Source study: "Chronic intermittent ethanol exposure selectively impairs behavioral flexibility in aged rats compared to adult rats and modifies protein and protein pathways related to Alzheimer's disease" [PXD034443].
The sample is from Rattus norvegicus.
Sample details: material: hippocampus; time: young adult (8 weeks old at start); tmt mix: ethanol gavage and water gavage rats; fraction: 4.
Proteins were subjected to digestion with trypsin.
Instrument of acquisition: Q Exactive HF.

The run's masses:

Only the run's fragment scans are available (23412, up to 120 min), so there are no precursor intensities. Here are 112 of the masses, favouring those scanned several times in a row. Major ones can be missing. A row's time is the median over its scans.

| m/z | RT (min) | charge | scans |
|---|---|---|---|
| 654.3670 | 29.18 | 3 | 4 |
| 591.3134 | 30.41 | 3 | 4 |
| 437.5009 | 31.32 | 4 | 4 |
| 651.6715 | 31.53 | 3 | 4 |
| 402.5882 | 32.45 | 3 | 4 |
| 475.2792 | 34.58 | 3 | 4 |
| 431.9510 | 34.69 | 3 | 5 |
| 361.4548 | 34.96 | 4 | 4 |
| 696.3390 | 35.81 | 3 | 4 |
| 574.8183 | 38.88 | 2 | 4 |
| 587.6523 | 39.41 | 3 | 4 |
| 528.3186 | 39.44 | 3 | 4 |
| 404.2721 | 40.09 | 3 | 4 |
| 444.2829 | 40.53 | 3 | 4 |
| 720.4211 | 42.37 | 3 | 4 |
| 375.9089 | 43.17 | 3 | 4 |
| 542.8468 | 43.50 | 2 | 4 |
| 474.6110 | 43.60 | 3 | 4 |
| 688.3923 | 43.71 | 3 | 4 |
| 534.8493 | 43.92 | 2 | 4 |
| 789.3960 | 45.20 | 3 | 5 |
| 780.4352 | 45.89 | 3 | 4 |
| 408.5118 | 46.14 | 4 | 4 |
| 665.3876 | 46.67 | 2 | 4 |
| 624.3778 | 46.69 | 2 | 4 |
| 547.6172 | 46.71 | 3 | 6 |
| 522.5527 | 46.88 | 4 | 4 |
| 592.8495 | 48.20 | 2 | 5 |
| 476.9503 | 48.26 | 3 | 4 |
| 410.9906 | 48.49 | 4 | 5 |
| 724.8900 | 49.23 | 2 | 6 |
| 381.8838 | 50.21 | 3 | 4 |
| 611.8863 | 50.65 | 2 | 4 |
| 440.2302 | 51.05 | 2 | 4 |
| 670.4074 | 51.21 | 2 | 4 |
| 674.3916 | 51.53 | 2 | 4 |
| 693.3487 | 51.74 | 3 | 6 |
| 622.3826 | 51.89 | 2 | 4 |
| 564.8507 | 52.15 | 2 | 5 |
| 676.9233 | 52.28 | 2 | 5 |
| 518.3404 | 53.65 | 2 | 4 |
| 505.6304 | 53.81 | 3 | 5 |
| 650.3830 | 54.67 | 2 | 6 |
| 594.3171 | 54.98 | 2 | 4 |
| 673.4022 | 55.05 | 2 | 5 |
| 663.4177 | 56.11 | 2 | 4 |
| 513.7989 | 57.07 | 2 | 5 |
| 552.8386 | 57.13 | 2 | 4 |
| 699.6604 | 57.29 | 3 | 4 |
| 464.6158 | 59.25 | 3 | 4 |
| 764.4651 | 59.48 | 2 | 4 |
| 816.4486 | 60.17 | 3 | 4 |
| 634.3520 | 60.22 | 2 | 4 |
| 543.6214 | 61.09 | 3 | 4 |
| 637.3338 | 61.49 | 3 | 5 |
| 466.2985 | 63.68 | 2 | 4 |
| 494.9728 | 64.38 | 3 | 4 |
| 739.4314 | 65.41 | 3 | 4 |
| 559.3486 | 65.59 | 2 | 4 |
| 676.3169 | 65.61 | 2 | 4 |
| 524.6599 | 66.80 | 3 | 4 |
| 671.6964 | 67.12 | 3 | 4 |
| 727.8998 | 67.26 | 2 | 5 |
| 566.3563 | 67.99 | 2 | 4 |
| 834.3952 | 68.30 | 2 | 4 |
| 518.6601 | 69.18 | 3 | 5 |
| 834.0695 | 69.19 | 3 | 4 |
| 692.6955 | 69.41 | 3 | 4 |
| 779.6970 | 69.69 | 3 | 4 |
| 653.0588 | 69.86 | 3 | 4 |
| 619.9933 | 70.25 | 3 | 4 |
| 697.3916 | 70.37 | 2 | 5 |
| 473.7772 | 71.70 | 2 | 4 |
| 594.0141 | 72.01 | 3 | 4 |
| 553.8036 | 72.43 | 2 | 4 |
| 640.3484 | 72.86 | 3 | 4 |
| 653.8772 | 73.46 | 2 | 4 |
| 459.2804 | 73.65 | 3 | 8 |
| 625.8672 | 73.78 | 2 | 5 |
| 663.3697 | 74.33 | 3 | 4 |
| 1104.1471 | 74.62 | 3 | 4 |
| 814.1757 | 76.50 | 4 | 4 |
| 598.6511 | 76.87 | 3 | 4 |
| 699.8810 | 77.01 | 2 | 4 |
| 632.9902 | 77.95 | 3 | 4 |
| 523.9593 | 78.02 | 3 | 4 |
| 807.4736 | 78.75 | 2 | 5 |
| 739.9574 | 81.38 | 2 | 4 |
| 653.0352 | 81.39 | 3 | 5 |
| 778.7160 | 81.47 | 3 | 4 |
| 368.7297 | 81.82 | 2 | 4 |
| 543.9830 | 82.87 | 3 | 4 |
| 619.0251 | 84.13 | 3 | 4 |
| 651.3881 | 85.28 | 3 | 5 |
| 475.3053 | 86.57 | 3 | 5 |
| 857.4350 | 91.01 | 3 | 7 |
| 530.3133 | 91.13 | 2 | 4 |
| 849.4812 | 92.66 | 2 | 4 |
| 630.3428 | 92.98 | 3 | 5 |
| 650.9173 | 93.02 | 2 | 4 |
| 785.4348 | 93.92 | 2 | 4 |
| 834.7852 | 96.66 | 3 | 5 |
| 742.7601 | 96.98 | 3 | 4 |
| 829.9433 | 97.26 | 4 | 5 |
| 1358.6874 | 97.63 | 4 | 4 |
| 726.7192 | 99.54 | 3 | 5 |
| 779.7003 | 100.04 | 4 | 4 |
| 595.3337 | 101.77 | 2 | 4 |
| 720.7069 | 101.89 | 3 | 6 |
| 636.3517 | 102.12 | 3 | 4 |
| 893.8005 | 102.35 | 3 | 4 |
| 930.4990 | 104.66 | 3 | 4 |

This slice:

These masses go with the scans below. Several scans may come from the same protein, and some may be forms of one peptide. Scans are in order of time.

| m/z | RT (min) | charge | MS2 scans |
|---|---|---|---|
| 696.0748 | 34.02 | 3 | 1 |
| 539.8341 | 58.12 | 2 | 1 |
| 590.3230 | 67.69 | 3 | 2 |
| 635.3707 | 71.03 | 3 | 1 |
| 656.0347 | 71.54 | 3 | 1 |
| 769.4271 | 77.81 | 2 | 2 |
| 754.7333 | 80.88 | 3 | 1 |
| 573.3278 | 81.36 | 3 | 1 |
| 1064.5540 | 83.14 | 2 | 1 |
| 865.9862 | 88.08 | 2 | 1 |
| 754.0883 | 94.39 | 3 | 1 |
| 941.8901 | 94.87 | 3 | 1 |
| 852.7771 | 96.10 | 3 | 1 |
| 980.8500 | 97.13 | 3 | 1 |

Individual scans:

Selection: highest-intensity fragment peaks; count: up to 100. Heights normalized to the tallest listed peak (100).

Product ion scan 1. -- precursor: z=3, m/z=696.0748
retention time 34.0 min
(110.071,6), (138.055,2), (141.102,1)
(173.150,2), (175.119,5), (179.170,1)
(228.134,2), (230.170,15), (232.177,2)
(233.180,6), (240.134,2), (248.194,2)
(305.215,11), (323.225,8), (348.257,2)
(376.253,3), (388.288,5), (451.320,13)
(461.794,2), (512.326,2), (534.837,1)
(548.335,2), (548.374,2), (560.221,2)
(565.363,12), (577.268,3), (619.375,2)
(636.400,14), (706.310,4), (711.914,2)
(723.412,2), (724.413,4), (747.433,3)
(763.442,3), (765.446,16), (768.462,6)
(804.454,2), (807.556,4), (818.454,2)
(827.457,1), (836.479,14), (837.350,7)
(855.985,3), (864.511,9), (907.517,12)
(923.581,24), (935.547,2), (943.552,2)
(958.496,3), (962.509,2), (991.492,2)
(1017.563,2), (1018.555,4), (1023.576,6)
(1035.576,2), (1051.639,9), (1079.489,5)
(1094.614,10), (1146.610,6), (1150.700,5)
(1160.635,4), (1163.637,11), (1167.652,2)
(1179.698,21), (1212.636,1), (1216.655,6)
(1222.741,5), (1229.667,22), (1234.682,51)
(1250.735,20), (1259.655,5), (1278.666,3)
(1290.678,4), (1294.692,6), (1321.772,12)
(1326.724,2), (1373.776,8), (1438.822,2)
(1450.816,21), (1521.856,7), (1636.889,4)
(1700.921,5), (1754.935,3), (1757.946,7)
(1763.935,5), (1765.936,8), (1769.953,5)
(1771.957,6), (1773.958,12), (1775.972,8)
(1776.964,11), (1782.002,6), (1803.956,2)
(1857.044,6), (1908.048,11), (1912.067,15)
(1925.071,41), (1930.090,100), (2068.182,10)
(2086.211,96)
Fragment matches:
305.215  whole tag
348.257  a(1)
376.253  b(1)
451.320  y(1)
548.335  y(2)-NH3
565.363  y(2)
619.375  y(3)-NH3
636.400  y(3)
747.433  y(4)-H2O
765.446  y(4)
804.454  int K[TMTpro]DQQ
818.454  b(10)++
836.479  y(5)
855.985  y(10)++
907.517  y(6)
923.581  b(3)
1017.563  y(7)-H2O
1018.555  y(7)-NH3
1035.576  y(7)
1051.639  b(4)
1146.610  y(8)-NH3
1163.637  y(8)
1179.698  b(5)
1222.741  a(6)
1250.735  b(6)
1278.666  y(9)
1321.772  b(7)
1450.816  b(8)
1521.856  b(9)
2086.211  precursor
Hits: {"[TMTpro]-AK[TMTpro]DQQAAEANK[TMTpro]": 0.99}
Protein: K Homology domain-containing protein (Ankhd1, A0ABK0LAD1)

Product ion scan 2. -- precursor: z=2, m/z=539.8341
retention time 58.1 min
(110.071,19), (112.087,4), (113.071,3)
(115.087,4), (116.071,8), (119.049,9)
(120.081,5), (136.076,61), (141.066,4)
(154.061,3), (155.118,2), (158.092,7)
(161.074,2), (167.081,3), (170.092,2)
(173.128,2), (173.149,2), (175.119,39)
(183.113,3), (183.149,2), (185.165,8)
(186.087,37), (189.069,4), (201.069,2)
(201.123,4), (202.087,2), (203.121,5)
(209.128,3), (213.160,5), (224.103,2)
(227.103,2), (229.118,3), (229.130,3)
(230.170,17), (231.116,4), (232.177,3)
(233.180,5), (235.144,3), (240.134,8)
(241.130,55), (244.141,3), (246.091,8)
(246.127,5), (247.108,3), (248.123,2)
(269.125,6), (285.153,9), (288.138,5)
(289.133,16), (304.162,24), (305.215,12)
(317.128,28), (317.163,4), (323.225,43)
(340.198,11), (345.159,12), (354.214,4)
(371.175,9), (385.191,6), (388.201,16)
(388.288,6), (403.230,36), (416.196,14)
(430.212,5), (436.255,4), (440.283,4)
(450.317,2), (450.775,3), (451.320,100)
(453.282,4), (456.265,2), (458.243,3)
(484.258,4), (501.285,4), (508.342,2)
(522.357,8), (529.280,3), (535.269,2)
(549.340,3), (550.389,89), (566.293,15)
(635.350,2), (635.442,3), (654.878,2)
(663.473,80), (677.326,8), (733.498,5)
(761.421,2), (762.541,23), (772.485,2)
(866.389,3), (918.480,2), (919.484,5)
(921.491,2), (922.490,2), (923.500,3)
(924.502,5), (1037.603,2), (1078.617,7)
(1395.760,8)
Fragment matches:
158.092  a(3)
186.087  b(3)
246.091  int GGM
288.138  int GMV
289.133  a(4)
305.215  whole tag
317.128  b(4)
345.159  int GGMV
388.201  a(5)
416.196  b(5)
451.320  y(1)
501.285  a(6)
529.280  b(6)
550.389  y(2)
663.473  y(3)
762.541  y(4)
Hits: {"AGGMVLVK[TMTpro]": 0.95}
Protein: SRC kinase signaling inhibitor 1 (Srcin1, Q9QXY2)

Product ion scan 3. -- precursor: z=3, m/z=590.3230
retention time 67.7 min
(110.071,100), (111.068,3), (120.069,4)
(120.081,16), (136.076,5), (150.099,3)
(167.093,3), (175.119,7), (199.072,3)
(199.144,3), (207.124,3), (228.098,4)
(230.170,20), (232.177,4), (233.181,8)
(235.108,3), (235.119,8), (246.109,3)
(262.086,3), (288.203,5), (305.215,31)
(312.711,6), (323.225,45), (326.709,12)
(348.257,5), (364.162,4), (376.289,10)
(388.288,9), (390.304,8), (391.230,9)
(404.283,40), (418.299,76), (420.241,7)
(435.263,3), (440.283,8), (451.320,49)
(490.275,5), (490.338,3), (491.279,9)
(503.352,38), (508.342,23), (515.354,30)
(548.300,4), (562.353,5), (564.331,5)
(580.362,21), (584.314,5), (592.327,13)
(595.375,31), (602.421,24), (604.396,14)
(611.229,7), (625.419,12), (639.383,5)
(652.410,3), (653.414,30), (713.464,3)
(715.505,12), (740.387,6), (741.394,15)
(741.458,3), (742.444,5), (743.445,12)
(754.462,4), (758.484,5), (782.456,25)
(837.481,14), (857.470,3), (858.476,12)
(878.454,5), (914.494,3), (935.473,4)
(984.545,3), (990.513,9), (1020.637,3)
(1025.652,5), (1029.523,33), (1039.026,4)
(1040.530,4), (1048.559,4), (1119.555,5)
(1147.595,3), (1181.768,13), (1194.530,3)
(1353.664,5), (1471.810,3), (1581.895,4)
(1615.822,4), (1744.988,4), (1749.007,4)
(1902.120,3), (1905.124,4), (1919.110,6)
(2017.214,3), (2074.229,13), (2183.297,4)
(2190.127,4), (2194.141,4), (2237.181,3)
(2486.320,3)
Fragment matches:
110.071  imm. H
120.081  imm. F
305.215  whole tag
326.709  b(3)++
364.162  int PHE
390.304  a(1)
391.230  b(4)++
418.299  b(1)
451.320  y(1)
508.342  y(2)
515.354  b(2)
595.375  y(3)
652.410  b(3)
742.444  y(4)
857.470  y(5)
Hits: {"[TMTpro]-LPHEMDFSGK[TMTpro]": 0.99}
Protein: Glycine cleavage system P protein (Gldc, A0A8I6AWV3)

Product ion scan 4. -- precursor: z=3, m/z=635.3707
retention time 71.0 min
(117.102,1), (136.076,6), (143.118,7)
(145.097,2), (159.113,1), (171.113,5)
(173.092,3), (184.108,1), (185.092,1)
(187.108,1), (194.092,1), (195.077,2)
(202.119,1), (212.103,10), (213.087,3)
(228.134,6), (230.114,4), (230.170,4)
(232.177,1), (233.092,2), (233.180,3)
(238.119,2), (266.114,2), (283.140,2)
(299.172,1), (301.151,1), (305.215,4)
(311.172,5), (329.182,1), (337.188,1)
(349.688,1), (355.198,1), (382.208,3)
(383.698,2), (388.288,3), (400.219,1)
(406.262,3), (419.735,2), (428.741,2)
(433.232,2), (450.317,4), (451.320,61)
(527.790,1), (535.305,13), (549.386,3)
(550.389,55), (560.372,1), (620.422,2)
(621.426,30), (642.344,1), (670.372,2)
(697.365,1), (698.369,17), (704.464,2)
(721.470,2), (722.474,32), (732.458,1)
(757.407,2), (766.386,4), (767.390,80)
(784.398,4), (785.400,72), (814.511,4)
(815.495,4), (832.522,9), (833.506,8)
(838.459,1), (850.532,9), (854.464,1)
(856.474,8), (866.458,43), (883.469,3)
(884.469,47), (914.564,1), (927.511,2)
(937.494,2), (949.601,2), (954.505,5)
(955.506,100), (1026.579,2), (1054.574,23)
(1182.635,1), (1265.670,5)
Fragment matches:
136.076  imm. Y
143.118  int VA-CO
145.097  int TA-CO
159.113  int SV-CO
171.113  int VA
173.092  int TA
187.108  int SV
202.119  int QT-CO
212.103  int QT-H2O
228.134  int VQ
230.114  int QT
283.140  int QTA-H2O
299.172  int AVQ
301.151  int QTA
305.215  whole tag
311.172  int VQT-H2O
329.182  int VQT
400.219  int AVQT
406.262  b(1)
451.320  y(1)
535.305  b(2)
550.389  y(2)
621.426  y(3)
670.372  a(3)
698.369  b(3)
704.464  y(4)-H2O
722.474  y(4)
757.407  a(4)
767.390  b(4)-H2O
785.400  b(4)
832.522  y(5)-H2O
833.506  y(5)-NH3
850.532  y(5)
856.474  a(5)
866.458  b(5)-H2O
884.469  b(5)
927.511  a(6)
937.494  b(6)-H2O
949.601  y(6)
955.506  b(6)
1026.579  a(7)
1054.574  b(7)
1182.635  b(8)
1265.670  b(9)-H2O
Hits: {"[TMTpro]-TEYSVAVQTAVK[TMTpro]": 0.99}
Protein: Phytanoyl-CoA hydroxylase-interacting protein (Phyhip, Q568Z9)

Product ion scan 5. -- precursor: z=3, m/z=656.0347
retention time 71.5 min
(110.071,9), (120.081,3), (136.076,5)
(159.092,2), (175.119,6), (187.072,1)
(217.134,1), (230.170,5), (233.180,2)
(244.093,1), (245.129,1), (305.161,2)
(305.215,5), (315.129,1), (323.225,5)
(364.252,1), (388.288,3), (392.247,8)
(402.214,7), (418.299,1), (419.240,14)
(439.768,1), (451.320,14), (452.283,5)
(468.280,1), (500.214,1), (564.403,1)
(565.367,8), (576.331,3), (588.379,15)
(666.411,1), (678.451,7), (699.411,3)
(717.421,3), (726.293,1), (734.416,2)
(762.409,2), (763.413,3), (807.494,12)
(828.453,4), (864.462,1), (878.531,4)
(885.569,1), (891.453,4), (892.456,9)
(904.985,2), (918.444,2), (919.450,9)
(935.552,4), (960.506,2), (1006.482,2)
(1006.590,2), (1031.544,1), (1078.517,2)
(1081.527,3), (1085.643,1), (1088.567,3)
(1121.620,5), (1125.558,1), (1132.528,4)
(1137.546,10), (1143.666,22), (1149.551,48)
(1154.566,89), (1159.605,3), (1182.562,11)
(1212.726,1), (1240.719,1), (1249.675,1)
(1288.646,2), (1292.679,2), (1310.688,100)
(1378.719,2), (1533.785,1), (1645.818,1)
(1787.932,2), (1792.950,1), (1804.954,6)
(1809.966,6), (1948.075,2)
Fragment matches:
110.071  imm. H
120.081  imm. F
244.093  int GAD
305.215  whole tag
315.129  int ADQ
451.320  y(1)
452.283  b(1)
565.367  b(2)
588.379  y(2)
678.451  b(3)
699.411  y(3)-H2O
717.421  y(3)
807.494  b(4)
828.453  y(4)-NH3
878.531  b(5)
935.552  b(6)
960.506  y(5)
1006.590  b(7)
1031.544  y(6)
1088.567  y(7)
1121.620  b(8)
1159.605  y(8)
1249.675  b(9)
1288.646  y(9)
1378.719  b(10)
Hits: {"[TMTpro]-FLLEAGADQEHK[TMTpro]": 0.99}
Protein: K Homology domain-containing protein (Ankhd1, A0ABK0LAD1)
Probable co-eluting peptide: [TMTpro]-SPSWEPFR [z=2] - y(1) 175.119, y(3) 419.240, b(3) 576.331, b(4) 762.409, b(5) 891.453, y(7) 918.444

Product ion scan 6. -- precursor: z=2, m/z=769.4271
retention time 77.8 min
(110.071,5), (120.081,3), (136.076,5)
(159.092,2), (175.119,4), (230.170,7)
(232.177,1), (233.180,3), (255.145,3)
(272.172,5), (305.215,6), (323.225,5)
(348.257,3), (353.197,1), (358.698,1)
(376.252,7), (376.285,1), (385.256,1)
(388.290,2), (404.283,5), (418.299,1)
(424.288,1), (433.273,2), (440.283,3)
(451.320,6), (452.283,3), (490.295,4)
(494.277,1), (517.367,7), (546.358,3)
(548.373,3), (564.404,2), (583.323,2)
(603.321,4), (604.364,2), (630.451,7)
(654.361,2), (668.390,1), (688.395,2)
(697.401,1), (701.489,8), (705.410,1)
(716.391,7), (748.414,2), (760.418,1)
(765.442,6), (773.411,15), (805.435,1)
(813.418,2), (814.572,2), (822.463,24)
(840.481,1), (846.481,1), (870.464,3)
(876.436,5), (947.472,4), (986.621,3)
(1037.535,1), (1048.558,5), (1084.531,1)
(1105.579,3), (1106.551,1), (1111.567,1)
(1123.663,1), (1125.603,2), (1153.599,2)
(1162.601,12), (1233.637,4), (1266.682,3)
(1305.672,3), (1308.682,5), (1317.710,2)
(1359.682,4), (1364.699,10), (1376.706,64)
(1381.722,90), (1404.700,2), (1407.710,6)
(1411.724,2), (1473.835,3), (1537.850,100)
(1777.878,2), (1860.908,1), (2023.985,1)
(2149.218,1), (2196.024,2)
Fragment matches:
159.092  imm. W
175.119  y(1)
255.145  y(2)-NH3
272.172  y(2)
305.215  whole tag
348.257  a(1)
376.252  b(1)
385.256  y(3)
433.273  b(2)
490.295  b(3)
494.277  int PPWL
668.390  y(5)
688.395  a(5)
716.391  b(5)
748.414  y(6)-NH3
760.418  precursor-H2O++
765.442  y(6)
773.411  b(6)
805.435  y(7)-NH3
822.463  y(7)
870.464  b(7)
1048.558  y(9)
1105.579  y(10)
1125.603  a(9)
1153.599  b(9)
1162.601  y(11)
1266.682  b(10)
1537.850  precursor
Hits: {"[TMTpro]-AGGPEGPPWLPR": 0.99}
Protein: Tubulin tyrosine ligase like 12 (Ttll12, D4A1Q9)

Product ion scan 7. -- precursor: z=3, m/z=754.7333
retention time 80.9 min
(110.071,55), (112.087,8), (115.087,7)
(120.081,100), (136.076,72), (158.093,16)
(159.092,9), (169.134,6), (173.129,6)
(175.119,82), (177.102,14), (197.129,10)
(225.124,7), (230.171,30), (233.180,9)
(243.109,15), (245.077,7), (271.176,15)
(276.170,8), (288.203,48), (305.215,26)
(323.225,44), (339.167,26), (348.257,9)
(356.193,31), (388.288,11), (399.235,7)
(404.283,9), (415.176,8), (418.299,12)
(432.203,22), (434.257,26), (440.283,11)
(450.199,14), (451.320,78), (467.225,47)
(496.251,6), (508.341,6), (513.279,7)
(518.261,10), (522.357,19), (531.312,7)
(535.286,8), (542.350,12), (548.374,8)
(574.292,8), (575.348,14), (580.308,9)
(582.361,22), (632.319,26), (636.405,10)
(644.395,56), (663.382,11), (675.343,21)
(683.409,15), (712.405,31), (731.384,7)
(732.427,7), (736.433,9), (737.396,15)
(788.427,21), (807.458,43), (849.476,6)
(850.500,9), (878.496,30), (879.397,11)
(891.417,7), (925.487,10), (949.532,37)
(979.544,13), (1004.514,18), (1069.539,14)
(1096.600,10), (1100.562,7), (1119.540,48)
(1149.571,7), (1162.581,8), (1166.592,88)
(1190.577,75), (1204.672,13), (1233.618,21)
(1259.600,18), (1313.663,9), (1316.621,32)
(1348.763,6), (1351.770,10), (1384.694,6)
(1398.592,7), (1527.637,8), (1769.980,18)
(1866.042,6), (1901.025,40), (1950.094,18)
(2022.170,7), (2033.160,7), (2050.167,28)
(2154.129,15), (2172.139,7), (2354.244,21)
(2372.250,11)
Fragment matches:
110.071  imm. H
112.087  imm. R-NH3
120.081  imm. F
136.076  imm. Y
158.093  y(1)-NH3
175.119  y(1)
271.176  y(2)-NH3
288.203  y(2)
305.215  whole tag
434.257  b(1)
531.312  b(2)
574.292  y(5)
644.395  b(3)
675.343  y(6)
788.427  y(7)
807.458  b(4)
850.500  a(5)
878.496  b(5)
925.487  y(8)
949.532  b(6)
1069.539  y(10)
1096.600  b(7)
1149.571  y(11)-NH3
1166.592  y(11)
1313.663  y(12)
1384.694  y(13)
Hits: {"[TMTpro]-EPLYAAFPGSHLTNGDLR": 0.99}
Protein: SRC kinase signaling inhibitor 1 (Srcin1, Q9QXY2)

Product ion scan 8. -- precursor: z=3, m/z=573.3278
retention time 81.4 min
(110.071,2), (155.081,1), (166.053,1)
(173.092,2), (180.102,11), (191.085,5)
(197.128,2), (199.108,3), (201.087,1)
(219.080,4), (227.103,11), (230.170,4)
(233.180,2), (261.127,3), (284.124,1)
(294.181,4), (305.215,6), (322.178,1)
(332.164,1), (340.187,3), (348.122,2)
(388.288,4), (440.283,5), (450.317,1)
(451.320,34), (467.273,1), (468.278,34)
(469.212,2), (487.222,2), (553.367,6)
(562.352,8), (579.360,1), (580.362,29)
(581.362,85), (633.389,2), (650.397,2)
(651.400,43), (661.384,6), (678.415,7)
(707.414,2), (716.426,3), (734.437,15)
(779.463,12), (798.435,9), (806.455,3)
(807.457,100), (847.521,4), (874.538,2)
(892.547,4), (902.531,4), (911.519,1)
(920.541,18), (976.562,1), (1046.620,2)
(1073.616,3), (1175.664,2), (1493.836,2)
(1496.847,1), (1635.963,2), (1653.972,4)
Fragment matches:
173.092  int AE-CO
191.085  int M[Oxidation]A-CO
199.108  int PE-CO
201.087  int AE
219.080  int M[Oxidation]A
227.103  int PE
261.127  int LM[Oxidation]
305.215  whole tag
322.178  int LPE-H2O
332.164  int LM[Oxidation]A
340.187  int LPE
348.122  int M[Oxidation]AE
440.283  a(1)
451.320  y(1)
468.278  b(1)
487.222  int PELM[Oxidation]
553.367  a(2)
562.352  y(2)-H2O
580.362  y(2)
581.362  b(2)
633.389  y(3)-H2O
651.400  y(3)
678.415  b(3)
734.437  y(4)-CH4SO
779.463  a(4)
798.435  y(4)
807.457  b(4)
847.521  y(5)-CH4SO
892.547  a(5)
902.531  b(5)-H2O
911.519  y(5)
920.541  b(5)
976.562  y(6)-CH4SO
1073.616  y(7)-CH4SO
Hits: {"[TMTpro]-YLPELM[Oxidation]AEK[TMTpro]": 0.99}
Protein: KH domain-containing, RNA-binding, signal transduction-associated protein 1 (Khdrbs1, Q91V33) (or a close relative)

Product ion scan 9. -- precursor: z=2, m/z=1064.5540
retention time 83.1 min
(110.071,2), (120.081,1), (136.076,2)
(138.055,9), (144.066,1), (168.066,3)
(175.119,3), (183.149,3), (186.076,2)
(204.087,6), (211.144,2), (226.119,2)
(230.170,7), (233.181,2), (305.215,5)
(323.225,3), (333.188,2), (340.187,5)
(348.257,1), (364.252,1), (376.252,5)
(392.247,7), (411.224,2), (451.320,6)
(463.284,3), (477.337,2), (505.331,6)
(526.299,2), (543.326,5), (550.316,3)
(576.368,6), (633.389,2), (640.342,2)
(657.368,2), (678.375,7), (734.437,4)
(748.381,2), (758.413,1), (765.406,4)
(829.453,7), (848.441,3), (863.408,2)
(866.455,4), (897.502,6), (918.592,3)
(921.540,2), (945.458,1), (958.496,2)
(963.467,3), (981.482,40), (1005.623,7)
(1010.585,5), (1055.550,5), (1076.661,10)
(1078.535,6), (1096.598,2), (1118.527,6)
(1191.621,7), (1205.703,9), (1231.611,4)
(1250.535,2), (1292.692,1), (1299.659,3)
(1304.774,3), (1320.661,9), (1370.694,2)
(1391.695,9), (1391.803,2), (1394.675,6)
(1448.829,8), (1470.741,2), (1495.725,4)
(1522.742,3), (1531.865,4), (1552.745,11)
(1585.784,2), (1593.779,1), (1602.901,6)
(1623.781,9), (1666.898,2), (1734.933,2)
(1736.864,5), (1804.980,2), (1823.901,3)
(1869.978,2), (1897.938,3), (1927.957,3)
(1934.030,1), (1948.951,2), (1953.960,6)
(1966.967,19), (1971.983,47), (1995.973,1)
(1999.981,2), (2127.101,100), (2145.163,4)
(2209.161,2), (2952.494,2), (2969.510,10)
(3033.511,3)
Fragment matches:
136.076  imm. Y
175.119  y(1)
305.215  whole tag
333.188  y(3)
364.252  a(1)
392.247  b(1)
477.337  a(2)
505.331  b(2)
526.299  y(5)-NH3
543.326  y(5)
576.368  b(3)
633.389  b(4)
640.342  y(6)-NH3
657.368  y(6)
734.437  b(5)
758.413  y(7)
829.453  y(8)
897.502  b(6)
958.496  y(9)
1010.585  b(7)
1055.550  precursor-H2O++
1118.527  y(10)
1231.611  y(11)
1299.659  b(9)
1370.694  b(10)
1394.675  y(12)
1495.725  y(13)
1552.745  y(14)
1585.784  b(12)
1623.781  y(15)
1736.864  y(16)
Hits: {"[TMTpro]-SLAGTYIC[Carbamidomethyl]EATNPIGTR": 0.99}
Protein: Nectin-1 (Nectin1, A6J3U6)

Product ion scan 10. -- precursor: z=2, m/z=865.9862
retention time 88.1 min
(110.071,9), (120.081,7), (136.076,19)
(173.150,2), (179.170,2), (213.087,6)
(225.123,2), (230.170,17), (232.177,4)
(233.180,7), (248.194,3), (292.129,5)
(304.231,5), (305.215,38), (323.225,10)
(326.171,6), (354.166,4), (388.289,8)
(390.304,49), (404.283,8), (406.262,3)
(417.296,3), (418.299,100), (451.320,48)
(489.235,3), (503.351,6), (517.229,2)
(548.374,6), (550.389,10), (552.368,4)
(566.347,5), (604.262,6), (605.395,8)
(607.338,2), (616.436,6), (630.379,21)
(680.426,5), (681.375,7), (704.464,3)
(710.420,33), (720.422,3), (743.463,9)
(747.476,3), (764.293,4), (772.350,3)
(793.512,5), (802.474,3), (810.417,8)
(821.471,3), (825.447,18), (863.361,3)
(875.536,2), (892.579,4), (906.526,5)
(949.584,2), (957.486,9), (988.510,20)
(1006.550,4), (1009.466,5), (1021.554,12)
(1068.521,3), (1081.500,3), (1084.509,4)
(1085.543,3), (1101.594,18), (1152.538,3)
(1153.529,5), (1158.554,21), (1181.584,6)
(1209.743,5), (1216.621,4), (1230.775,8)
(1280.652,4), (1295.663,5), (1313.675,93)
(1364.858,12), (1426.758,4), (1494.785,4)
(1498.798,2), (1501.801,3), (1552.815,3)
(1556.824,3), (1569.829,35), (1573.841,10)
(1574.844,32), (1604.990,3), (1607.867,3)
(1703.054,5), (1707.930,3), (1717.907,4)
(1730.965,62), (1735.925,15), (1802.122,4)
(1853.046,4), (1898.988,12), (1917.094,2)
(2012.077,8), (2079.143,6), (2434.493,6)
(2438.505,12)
Fragment matches:
136.076  imm. Y
213.087  int PD
305.215  whole tag
326.171  int PDI
390.304  a(1)
418.299  b(1)
451.320  y(1)
489.235  int PDIY
550.389  y(2)
604.262  int PDIYD
630.379  b(3)
710.420  y(3)
743.463  b(4)
764.293  int PDIYDC[Carbamidomethyl]
825.447  y(4)
906.526  b(5)
988.510  y(5)
1021.554  b(6)
1101.594  y(6)
1181.584  b(7)
1216.621  y(7)
1280.652  b(8)
1295.663  y(8)-H2O
1313.675  y(8)
1730.965  precursor
Hits: {"[TMTpro]-IPDIYDC[Carbamidomethyl]VK[TMTpro]": 0.99}
Protein: Inositol hexakisphosphate and diphosphoinositol-pentakisphosphate kinase 1 (Ppip5k1, P0C644)

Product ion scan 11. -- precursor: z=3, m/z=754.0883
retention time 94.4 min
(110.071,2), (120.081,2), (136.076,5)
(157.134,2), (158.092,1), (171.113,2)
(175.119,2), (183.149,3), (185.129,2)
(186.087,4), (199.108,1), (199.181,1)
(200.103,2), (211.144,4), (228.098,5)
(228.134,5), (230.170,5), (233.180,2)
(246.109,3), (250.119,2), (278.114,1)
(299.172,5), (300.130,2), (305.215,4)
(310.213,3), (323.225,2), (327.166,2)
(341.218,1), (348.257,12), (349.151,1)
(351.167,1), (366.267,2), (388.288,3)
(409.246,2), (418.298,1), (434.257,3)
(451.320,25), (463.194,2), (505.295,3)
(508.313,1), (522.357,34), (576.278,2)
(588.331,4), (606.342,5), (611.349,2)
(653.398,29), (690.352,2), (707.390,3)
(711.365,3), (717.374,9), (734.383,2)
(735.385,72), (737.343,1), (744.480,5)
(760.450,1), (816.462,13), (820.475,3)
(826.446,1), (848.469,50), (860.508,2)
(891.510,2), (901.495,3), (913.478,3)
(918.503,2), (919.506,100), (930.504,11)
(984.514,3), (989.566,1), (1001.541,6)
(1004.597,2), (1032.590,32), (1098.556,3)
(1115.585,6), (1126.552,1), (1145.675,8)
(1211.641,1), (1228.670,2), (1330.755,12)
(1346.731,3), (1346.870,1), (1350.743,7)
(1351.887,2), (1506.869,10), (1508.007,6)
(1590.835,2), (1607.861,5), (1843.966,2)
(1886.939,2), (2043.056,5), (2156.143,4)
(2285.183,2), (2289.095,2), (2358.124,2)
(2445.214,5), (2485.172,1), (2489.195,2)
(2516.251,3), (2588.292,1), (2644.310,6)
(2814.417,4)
Fragment matches:
136.076  imm. Y
157.134  int IA-CO
158.092  int NA-CO
185.129  int IA
186.087  int NA
228.134  int LN
250.119  int NY-CO
278.114  int NY
299.172  int LNA
300.130  int NAN
305.215  whole tag
341.218  int ILN
349.151  int ANY
434.257  b(1)
451.320  y(1)
463.194  int NANY
505.295  b(2)
522.357  y(2)
588.331  b(3)-H2O
606.342  b(3)
653.398  y(3)
707.390  a(4)
717.374  b(4)-H2O
735.385  b(4)
816.462  y(4)
820.475  a(5)
848.469  b(5)
891.510  a(6)
901.495  b(6)-H2O
913.478  y(5)-NH3
919.506  b(6)
930.504  y(5)
984.514  y(6)-NH3
1001.541  y(6)
1004.597  a(7)
1032.590  b(7)
1098.556  y(7)-NH3
1115.585  y(7)
1145.675  b(8)
1211.641  y(8)-NH3
1228.670  y(8)
1330.755  b(10)
1590.835  b(12)-NH3
1607.861  b(12)
Hits: {"[TMTpro]-EATEIAILNANYMAK[TMTpro]": 0.99}
Protein: Glycine cleavage system P protein (Gldc, A0A8I6AWV3)

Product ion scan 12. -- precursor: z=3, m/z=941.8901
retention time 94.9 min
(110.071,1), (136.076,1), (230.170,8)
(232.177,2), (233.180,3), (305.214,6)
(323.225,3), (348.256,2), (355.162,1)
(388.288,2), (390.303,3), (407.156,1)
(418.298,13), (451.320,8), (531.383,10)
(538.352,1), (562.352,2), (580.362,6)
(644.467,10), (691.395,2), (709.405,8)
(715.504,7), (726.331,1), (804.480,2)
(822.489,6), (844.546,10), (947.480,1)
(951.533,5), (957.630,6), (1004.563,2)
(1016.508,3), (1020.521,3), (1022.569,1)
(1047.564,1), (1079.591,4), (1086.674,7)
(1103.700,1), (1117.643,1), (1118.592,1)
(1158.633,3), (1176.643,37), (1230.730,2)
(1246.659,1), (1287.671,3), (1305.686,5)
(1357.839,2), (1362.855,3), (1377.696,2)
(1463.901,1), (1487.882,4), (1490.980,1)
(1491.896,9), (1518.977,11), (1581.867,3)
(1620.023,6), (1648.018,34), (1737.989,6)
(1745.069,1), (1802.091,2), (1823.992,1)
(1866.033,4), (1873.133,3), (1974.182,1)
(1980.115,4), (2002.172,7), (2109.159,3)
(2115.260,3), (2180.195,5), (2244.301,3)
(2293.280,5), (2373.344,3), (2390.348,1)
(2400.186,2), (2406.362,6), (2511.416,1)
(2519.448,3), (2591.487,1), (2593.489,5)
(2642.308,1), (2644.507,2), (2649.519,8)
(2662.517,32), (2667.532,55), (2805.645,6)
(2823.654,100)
Fragment matches:
305.214  whole tag
355.162  int EPGA
390.303  a(1)
418.298  b(1)
451.320  y(1)
531.383  b(2)
562.352  y(2)-H2O
580.362  y(2)
644.467  b(3)
691.395  y(3)-H2O
709.405  y(3)
715.504  b(4)
804.480  y(4)-H2O
822.489  y(4)
844.546  b(5)
951.533  y(5)
957.630  b(6)
1004.563  y(6)-H2O
1022.569  y(6)
1079.591  y(7)
1086.674  b(7)
1158.633  y(8)-H2O
1176.643  y(8)
1287.671  y(9)-H2O
1305.686  y(9)
1490.980  a(8)
1518.977  b(8)
1620.023  a(9)
1648.018  b(9)
1737.989  y(10)
1745.069  b(10)
1802.091  b(11)
1873.133  b(12)
1974.182  a(13)
1980.115  y(12)
2002.172  b(13)
2109.159  y(13)
2115.260  b(14)
2180.195  y(14)
2244.301  b(15)
2293.280  y(15)
2373.344  b(16)
2406.362  y(16)
2823.654  precursor
Hits: {"[TMTpro]-LLLAELEK[TMTpro]EPGAEIEEK[TMTpro]": 0.99}
Protein: Inositol hexakisphosphate and diphosphoinositol-pentakisphosphate kinase 1 (Ppip5k1, P0C644)

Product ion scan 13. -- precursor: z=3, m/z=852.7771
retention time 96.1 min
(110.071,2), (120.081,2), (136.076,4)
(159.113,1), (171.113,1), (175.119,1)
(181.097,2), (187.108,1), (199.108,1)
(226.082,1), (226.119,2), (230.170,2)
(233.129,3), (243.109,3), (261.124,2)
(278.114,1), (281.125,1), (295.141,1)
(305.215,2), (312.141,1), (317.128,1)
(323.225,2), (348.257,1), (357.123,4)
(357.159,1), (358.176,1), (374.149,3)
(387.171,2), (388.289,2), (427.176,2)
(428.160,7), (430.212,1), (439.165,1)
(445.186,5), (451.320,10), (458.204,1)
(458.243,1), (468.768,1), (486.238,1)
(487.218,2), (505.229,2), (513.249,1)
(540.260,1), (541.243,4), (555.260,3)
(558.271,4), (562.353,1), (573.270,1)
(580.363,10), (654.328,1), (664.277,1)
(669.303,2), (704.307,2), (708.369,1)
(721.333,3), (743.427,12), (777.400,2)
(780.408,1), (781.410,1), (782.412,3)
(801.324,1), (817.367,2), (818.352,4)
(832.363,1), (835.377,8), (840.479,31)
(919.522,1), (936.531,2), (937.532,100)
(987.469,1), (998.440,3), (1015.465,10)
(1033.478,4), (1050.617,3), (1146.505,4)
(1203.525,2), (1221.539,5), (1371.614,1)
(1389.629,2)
Fragment matches:
136.076  imm. Y
159.113  int VS-CO
171.113  int PT-CO
181.097  int PT-H2O
187.108  int VS
199.108  int PT
226.082  b(2)-NH3
233.129  int PY-CO
243.109  b(2)
261.124  int PY
278.114  int YN
305.215  whole tag
317.128  int NMA
357.123  b(3)-NH3
358.176  int PPY
374.149  b(3)
387.171  int PTMG
427.176  b(4)-H2O
428.160  b(4)-NH3
430.212  int NMAI
445.186  b(4)
451.320  y(1)
486.238  int PTMGV
487.218  int PPYE
540.260  b(5)-H2O
541.243  b(5)-NH3
558.271  b(5)
562.353  y(2)-H2O
573.270  int PTMGVS
580.363  y(2)
704.307  b(6)-NH3
721.333  b(6)
743.427  y(3)
817.367  b(7)-H2O
818.352  b(7)-NH3
835.377  b(7)
840.479  y(4)
919.522  y(5)-H2O
937.532  y(5)
1015.465  b(9)-H2O
1033.478  b(9)
1050.617  y(6)
1146.505  b(10)-H2O
1203.525  b(11)-H2O
1221.539  b(11)
1389.629  b(13)-H2O
Hits: {"QNMAIYNPTMGVSVLPPYEK[TMTpro]": 0.99}
Protein: Nectin-1 (Nectin1, A6J3U6)

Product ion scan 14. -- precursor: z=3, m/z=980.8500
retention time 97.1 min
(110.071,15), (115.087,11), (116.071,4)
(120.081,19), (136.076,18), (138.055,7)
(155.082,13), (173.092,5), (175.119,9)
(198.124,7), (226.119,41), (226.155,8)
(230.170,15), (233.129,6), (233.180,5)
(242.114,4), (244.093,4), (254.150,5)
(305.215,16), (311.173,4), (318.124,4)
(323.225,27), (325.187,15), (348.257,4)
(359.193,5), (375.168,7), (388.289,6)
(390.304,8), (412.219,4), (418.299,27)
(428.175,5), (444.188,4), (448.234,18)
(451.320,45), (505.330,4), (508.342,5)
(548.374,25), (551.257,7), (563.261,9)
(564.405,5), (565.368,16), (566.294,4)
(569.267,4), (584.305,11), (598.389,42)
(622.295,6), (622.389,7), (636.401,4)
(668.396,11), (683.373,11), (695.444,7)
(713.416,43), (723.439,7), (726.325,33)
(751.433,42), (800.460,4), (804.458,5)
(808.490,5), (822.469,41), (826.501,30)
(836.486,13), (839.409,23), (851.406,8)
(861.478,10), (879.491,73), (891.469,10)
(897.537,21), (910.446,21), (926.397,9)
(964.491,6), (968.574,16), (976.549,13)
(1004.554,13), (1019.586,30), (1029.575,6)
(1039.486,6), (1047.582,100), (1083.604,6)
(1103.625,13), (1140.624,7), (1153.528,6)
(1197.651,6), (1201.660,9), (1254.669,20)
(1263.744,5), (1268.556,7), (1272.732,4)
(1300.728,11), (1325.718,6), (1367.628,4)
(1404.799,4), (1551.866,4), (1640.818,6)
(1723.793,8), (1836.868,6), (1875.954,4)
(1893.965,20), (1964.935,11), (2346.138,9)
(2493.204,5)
Fragment matches:
120.081  imm. F
155.082  int GP
226.119  int AGP
244.093  int GDA
254.150  int PGV
305.215  whole tag
311.173  int PGVG
325.187  int APGV
390.304  a(1)
418.299  b(1)
451.320  y(1)
565.368  b(2)
598.389  y(2)
622.389  b(3)
713.416  y(3)
723.439  a(4)
751.433  b(4)
804.458  b(5)-H2O
808.490  y(4)-H2O
822.469  b(5)
826.501  y(4)
861.478  b(6)-H2O
879.491  b(6)
897.537  y(5)
968.574  y(6)
976.549  b(7)
1019.586  a(8)
1029.575  b(8)-H2O
1047.582  b(8)
1083.604  y(7)
1140.624  y(8)
1197.651  y(9)
1201.660  b(10)
1254.669  y(10)
1272.732  a(11)
1300.728  b(11)
1640.818  y(16)
1875.954  y(19)-H2O
1893.965  y(19)
Hits: {"[TMTpro]-LFGEAGPAPGVGGGGSAGGGDAALDFK[TMTpro]": 0.99}
Protein: K Homology domain-containing protein (Ankhd1, A0ABK0LAD1)

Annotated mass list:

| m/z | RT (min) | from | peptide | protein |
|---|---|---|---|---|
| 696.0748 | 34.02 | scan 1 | [TMTpro]-AK[TMTpro]DQQAAEANK[TMTpro] | Ankhd1 |
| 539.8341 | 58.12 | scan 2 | AGGMVLVK[TMTpro] | Srcin1 |
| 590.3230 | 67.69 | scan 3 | [TMTpro]-LPHEMDFSGK[TMTpro] | Gldc |
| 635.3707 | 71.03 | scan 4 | [TMTpro]-TEYSVAVQTAVK[TMTpro] | Phyhip |
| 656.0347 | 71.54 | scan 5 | [TMTpro]-FLLEAGADQEHK[TMTpro] | Ankhd1 |
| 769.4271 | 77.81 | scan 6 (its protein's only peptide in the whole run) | [TMTpro]-AGGPEGPPWLPR | Ttll12 (rests on one peptide) |
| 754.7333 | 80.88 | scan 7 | [TMTpro]-EPLYAAFPGSHLTNGDLR | Srcin1 |
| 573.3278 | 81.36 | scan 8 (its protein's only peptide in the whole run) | [TMTpro]-YLPELM[Oxidation]AEK[TMTpro] | Khdrbs1 (or a close relative) (rests on one peptide) |
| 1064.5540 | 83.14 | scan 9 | [TMTpro]-SLAGTYIC[Carbamidomethyl]EATNPIGTR | Nectin1 |
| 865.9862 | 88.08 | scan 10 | [TMTpro]-IPDIYDC[Carbamidomethyl]VK[TMTpro] | Ppip5k1 |
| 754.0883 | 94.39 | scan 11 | [TMTpro]-EATEIAILNANYMAK[TMTpro] | Gldc |
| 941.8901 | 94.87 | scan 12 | [TMTpro]-LLLAELEK[TMTpro]EPGAEIEEK[TMTpro] | Ppip5k1 |
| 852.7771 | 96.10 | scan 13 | QNMAIYNPTMGVSVLPPYEK[TMTpro] | Nectin1 |
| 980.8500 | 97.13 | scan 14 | [TMTpro]-LFGEAGPAPGVGGGGSAGGGDAALDFK[TMTpro] | Ankhd1 |

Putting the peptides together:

- Scans 1, 5 and 14: 3 peptides of K Homology domain-containing protein (Ankhd1, A0ABK0LAD1). These scans cover residues 46-72, 383-394 and 1408-1418 of its 2540 residues.
- Scans 2 and 7: 2 peptides of SRC kinase signaling inhibitor 1 (Srcin1, Q9QXY2). These scans cover residues 296-313 and 419-426 of its 1197 residues.
- Scans 3 and 11: 2 peptides of Glycine cleavage system P protein (Gldc, A0A8I6AWV3). These scans cover residues 252-261 and 820-834 of its 1012 residues.
- Scans 9 and 13: 2 peptides of Nectin-1 (Nectin1, A6J3U6). These scans cover residues 76-95 and 309-325 of its 515 residues.
- Scans 10 and 12: 2 peptides of Inositol hexakisphosphate and diphosphoinositol-pentakisphosphate kinase 1 (Ppip5k1, P0C644). These scans cover residues 452-468 and 737-745 of its 1434 residues.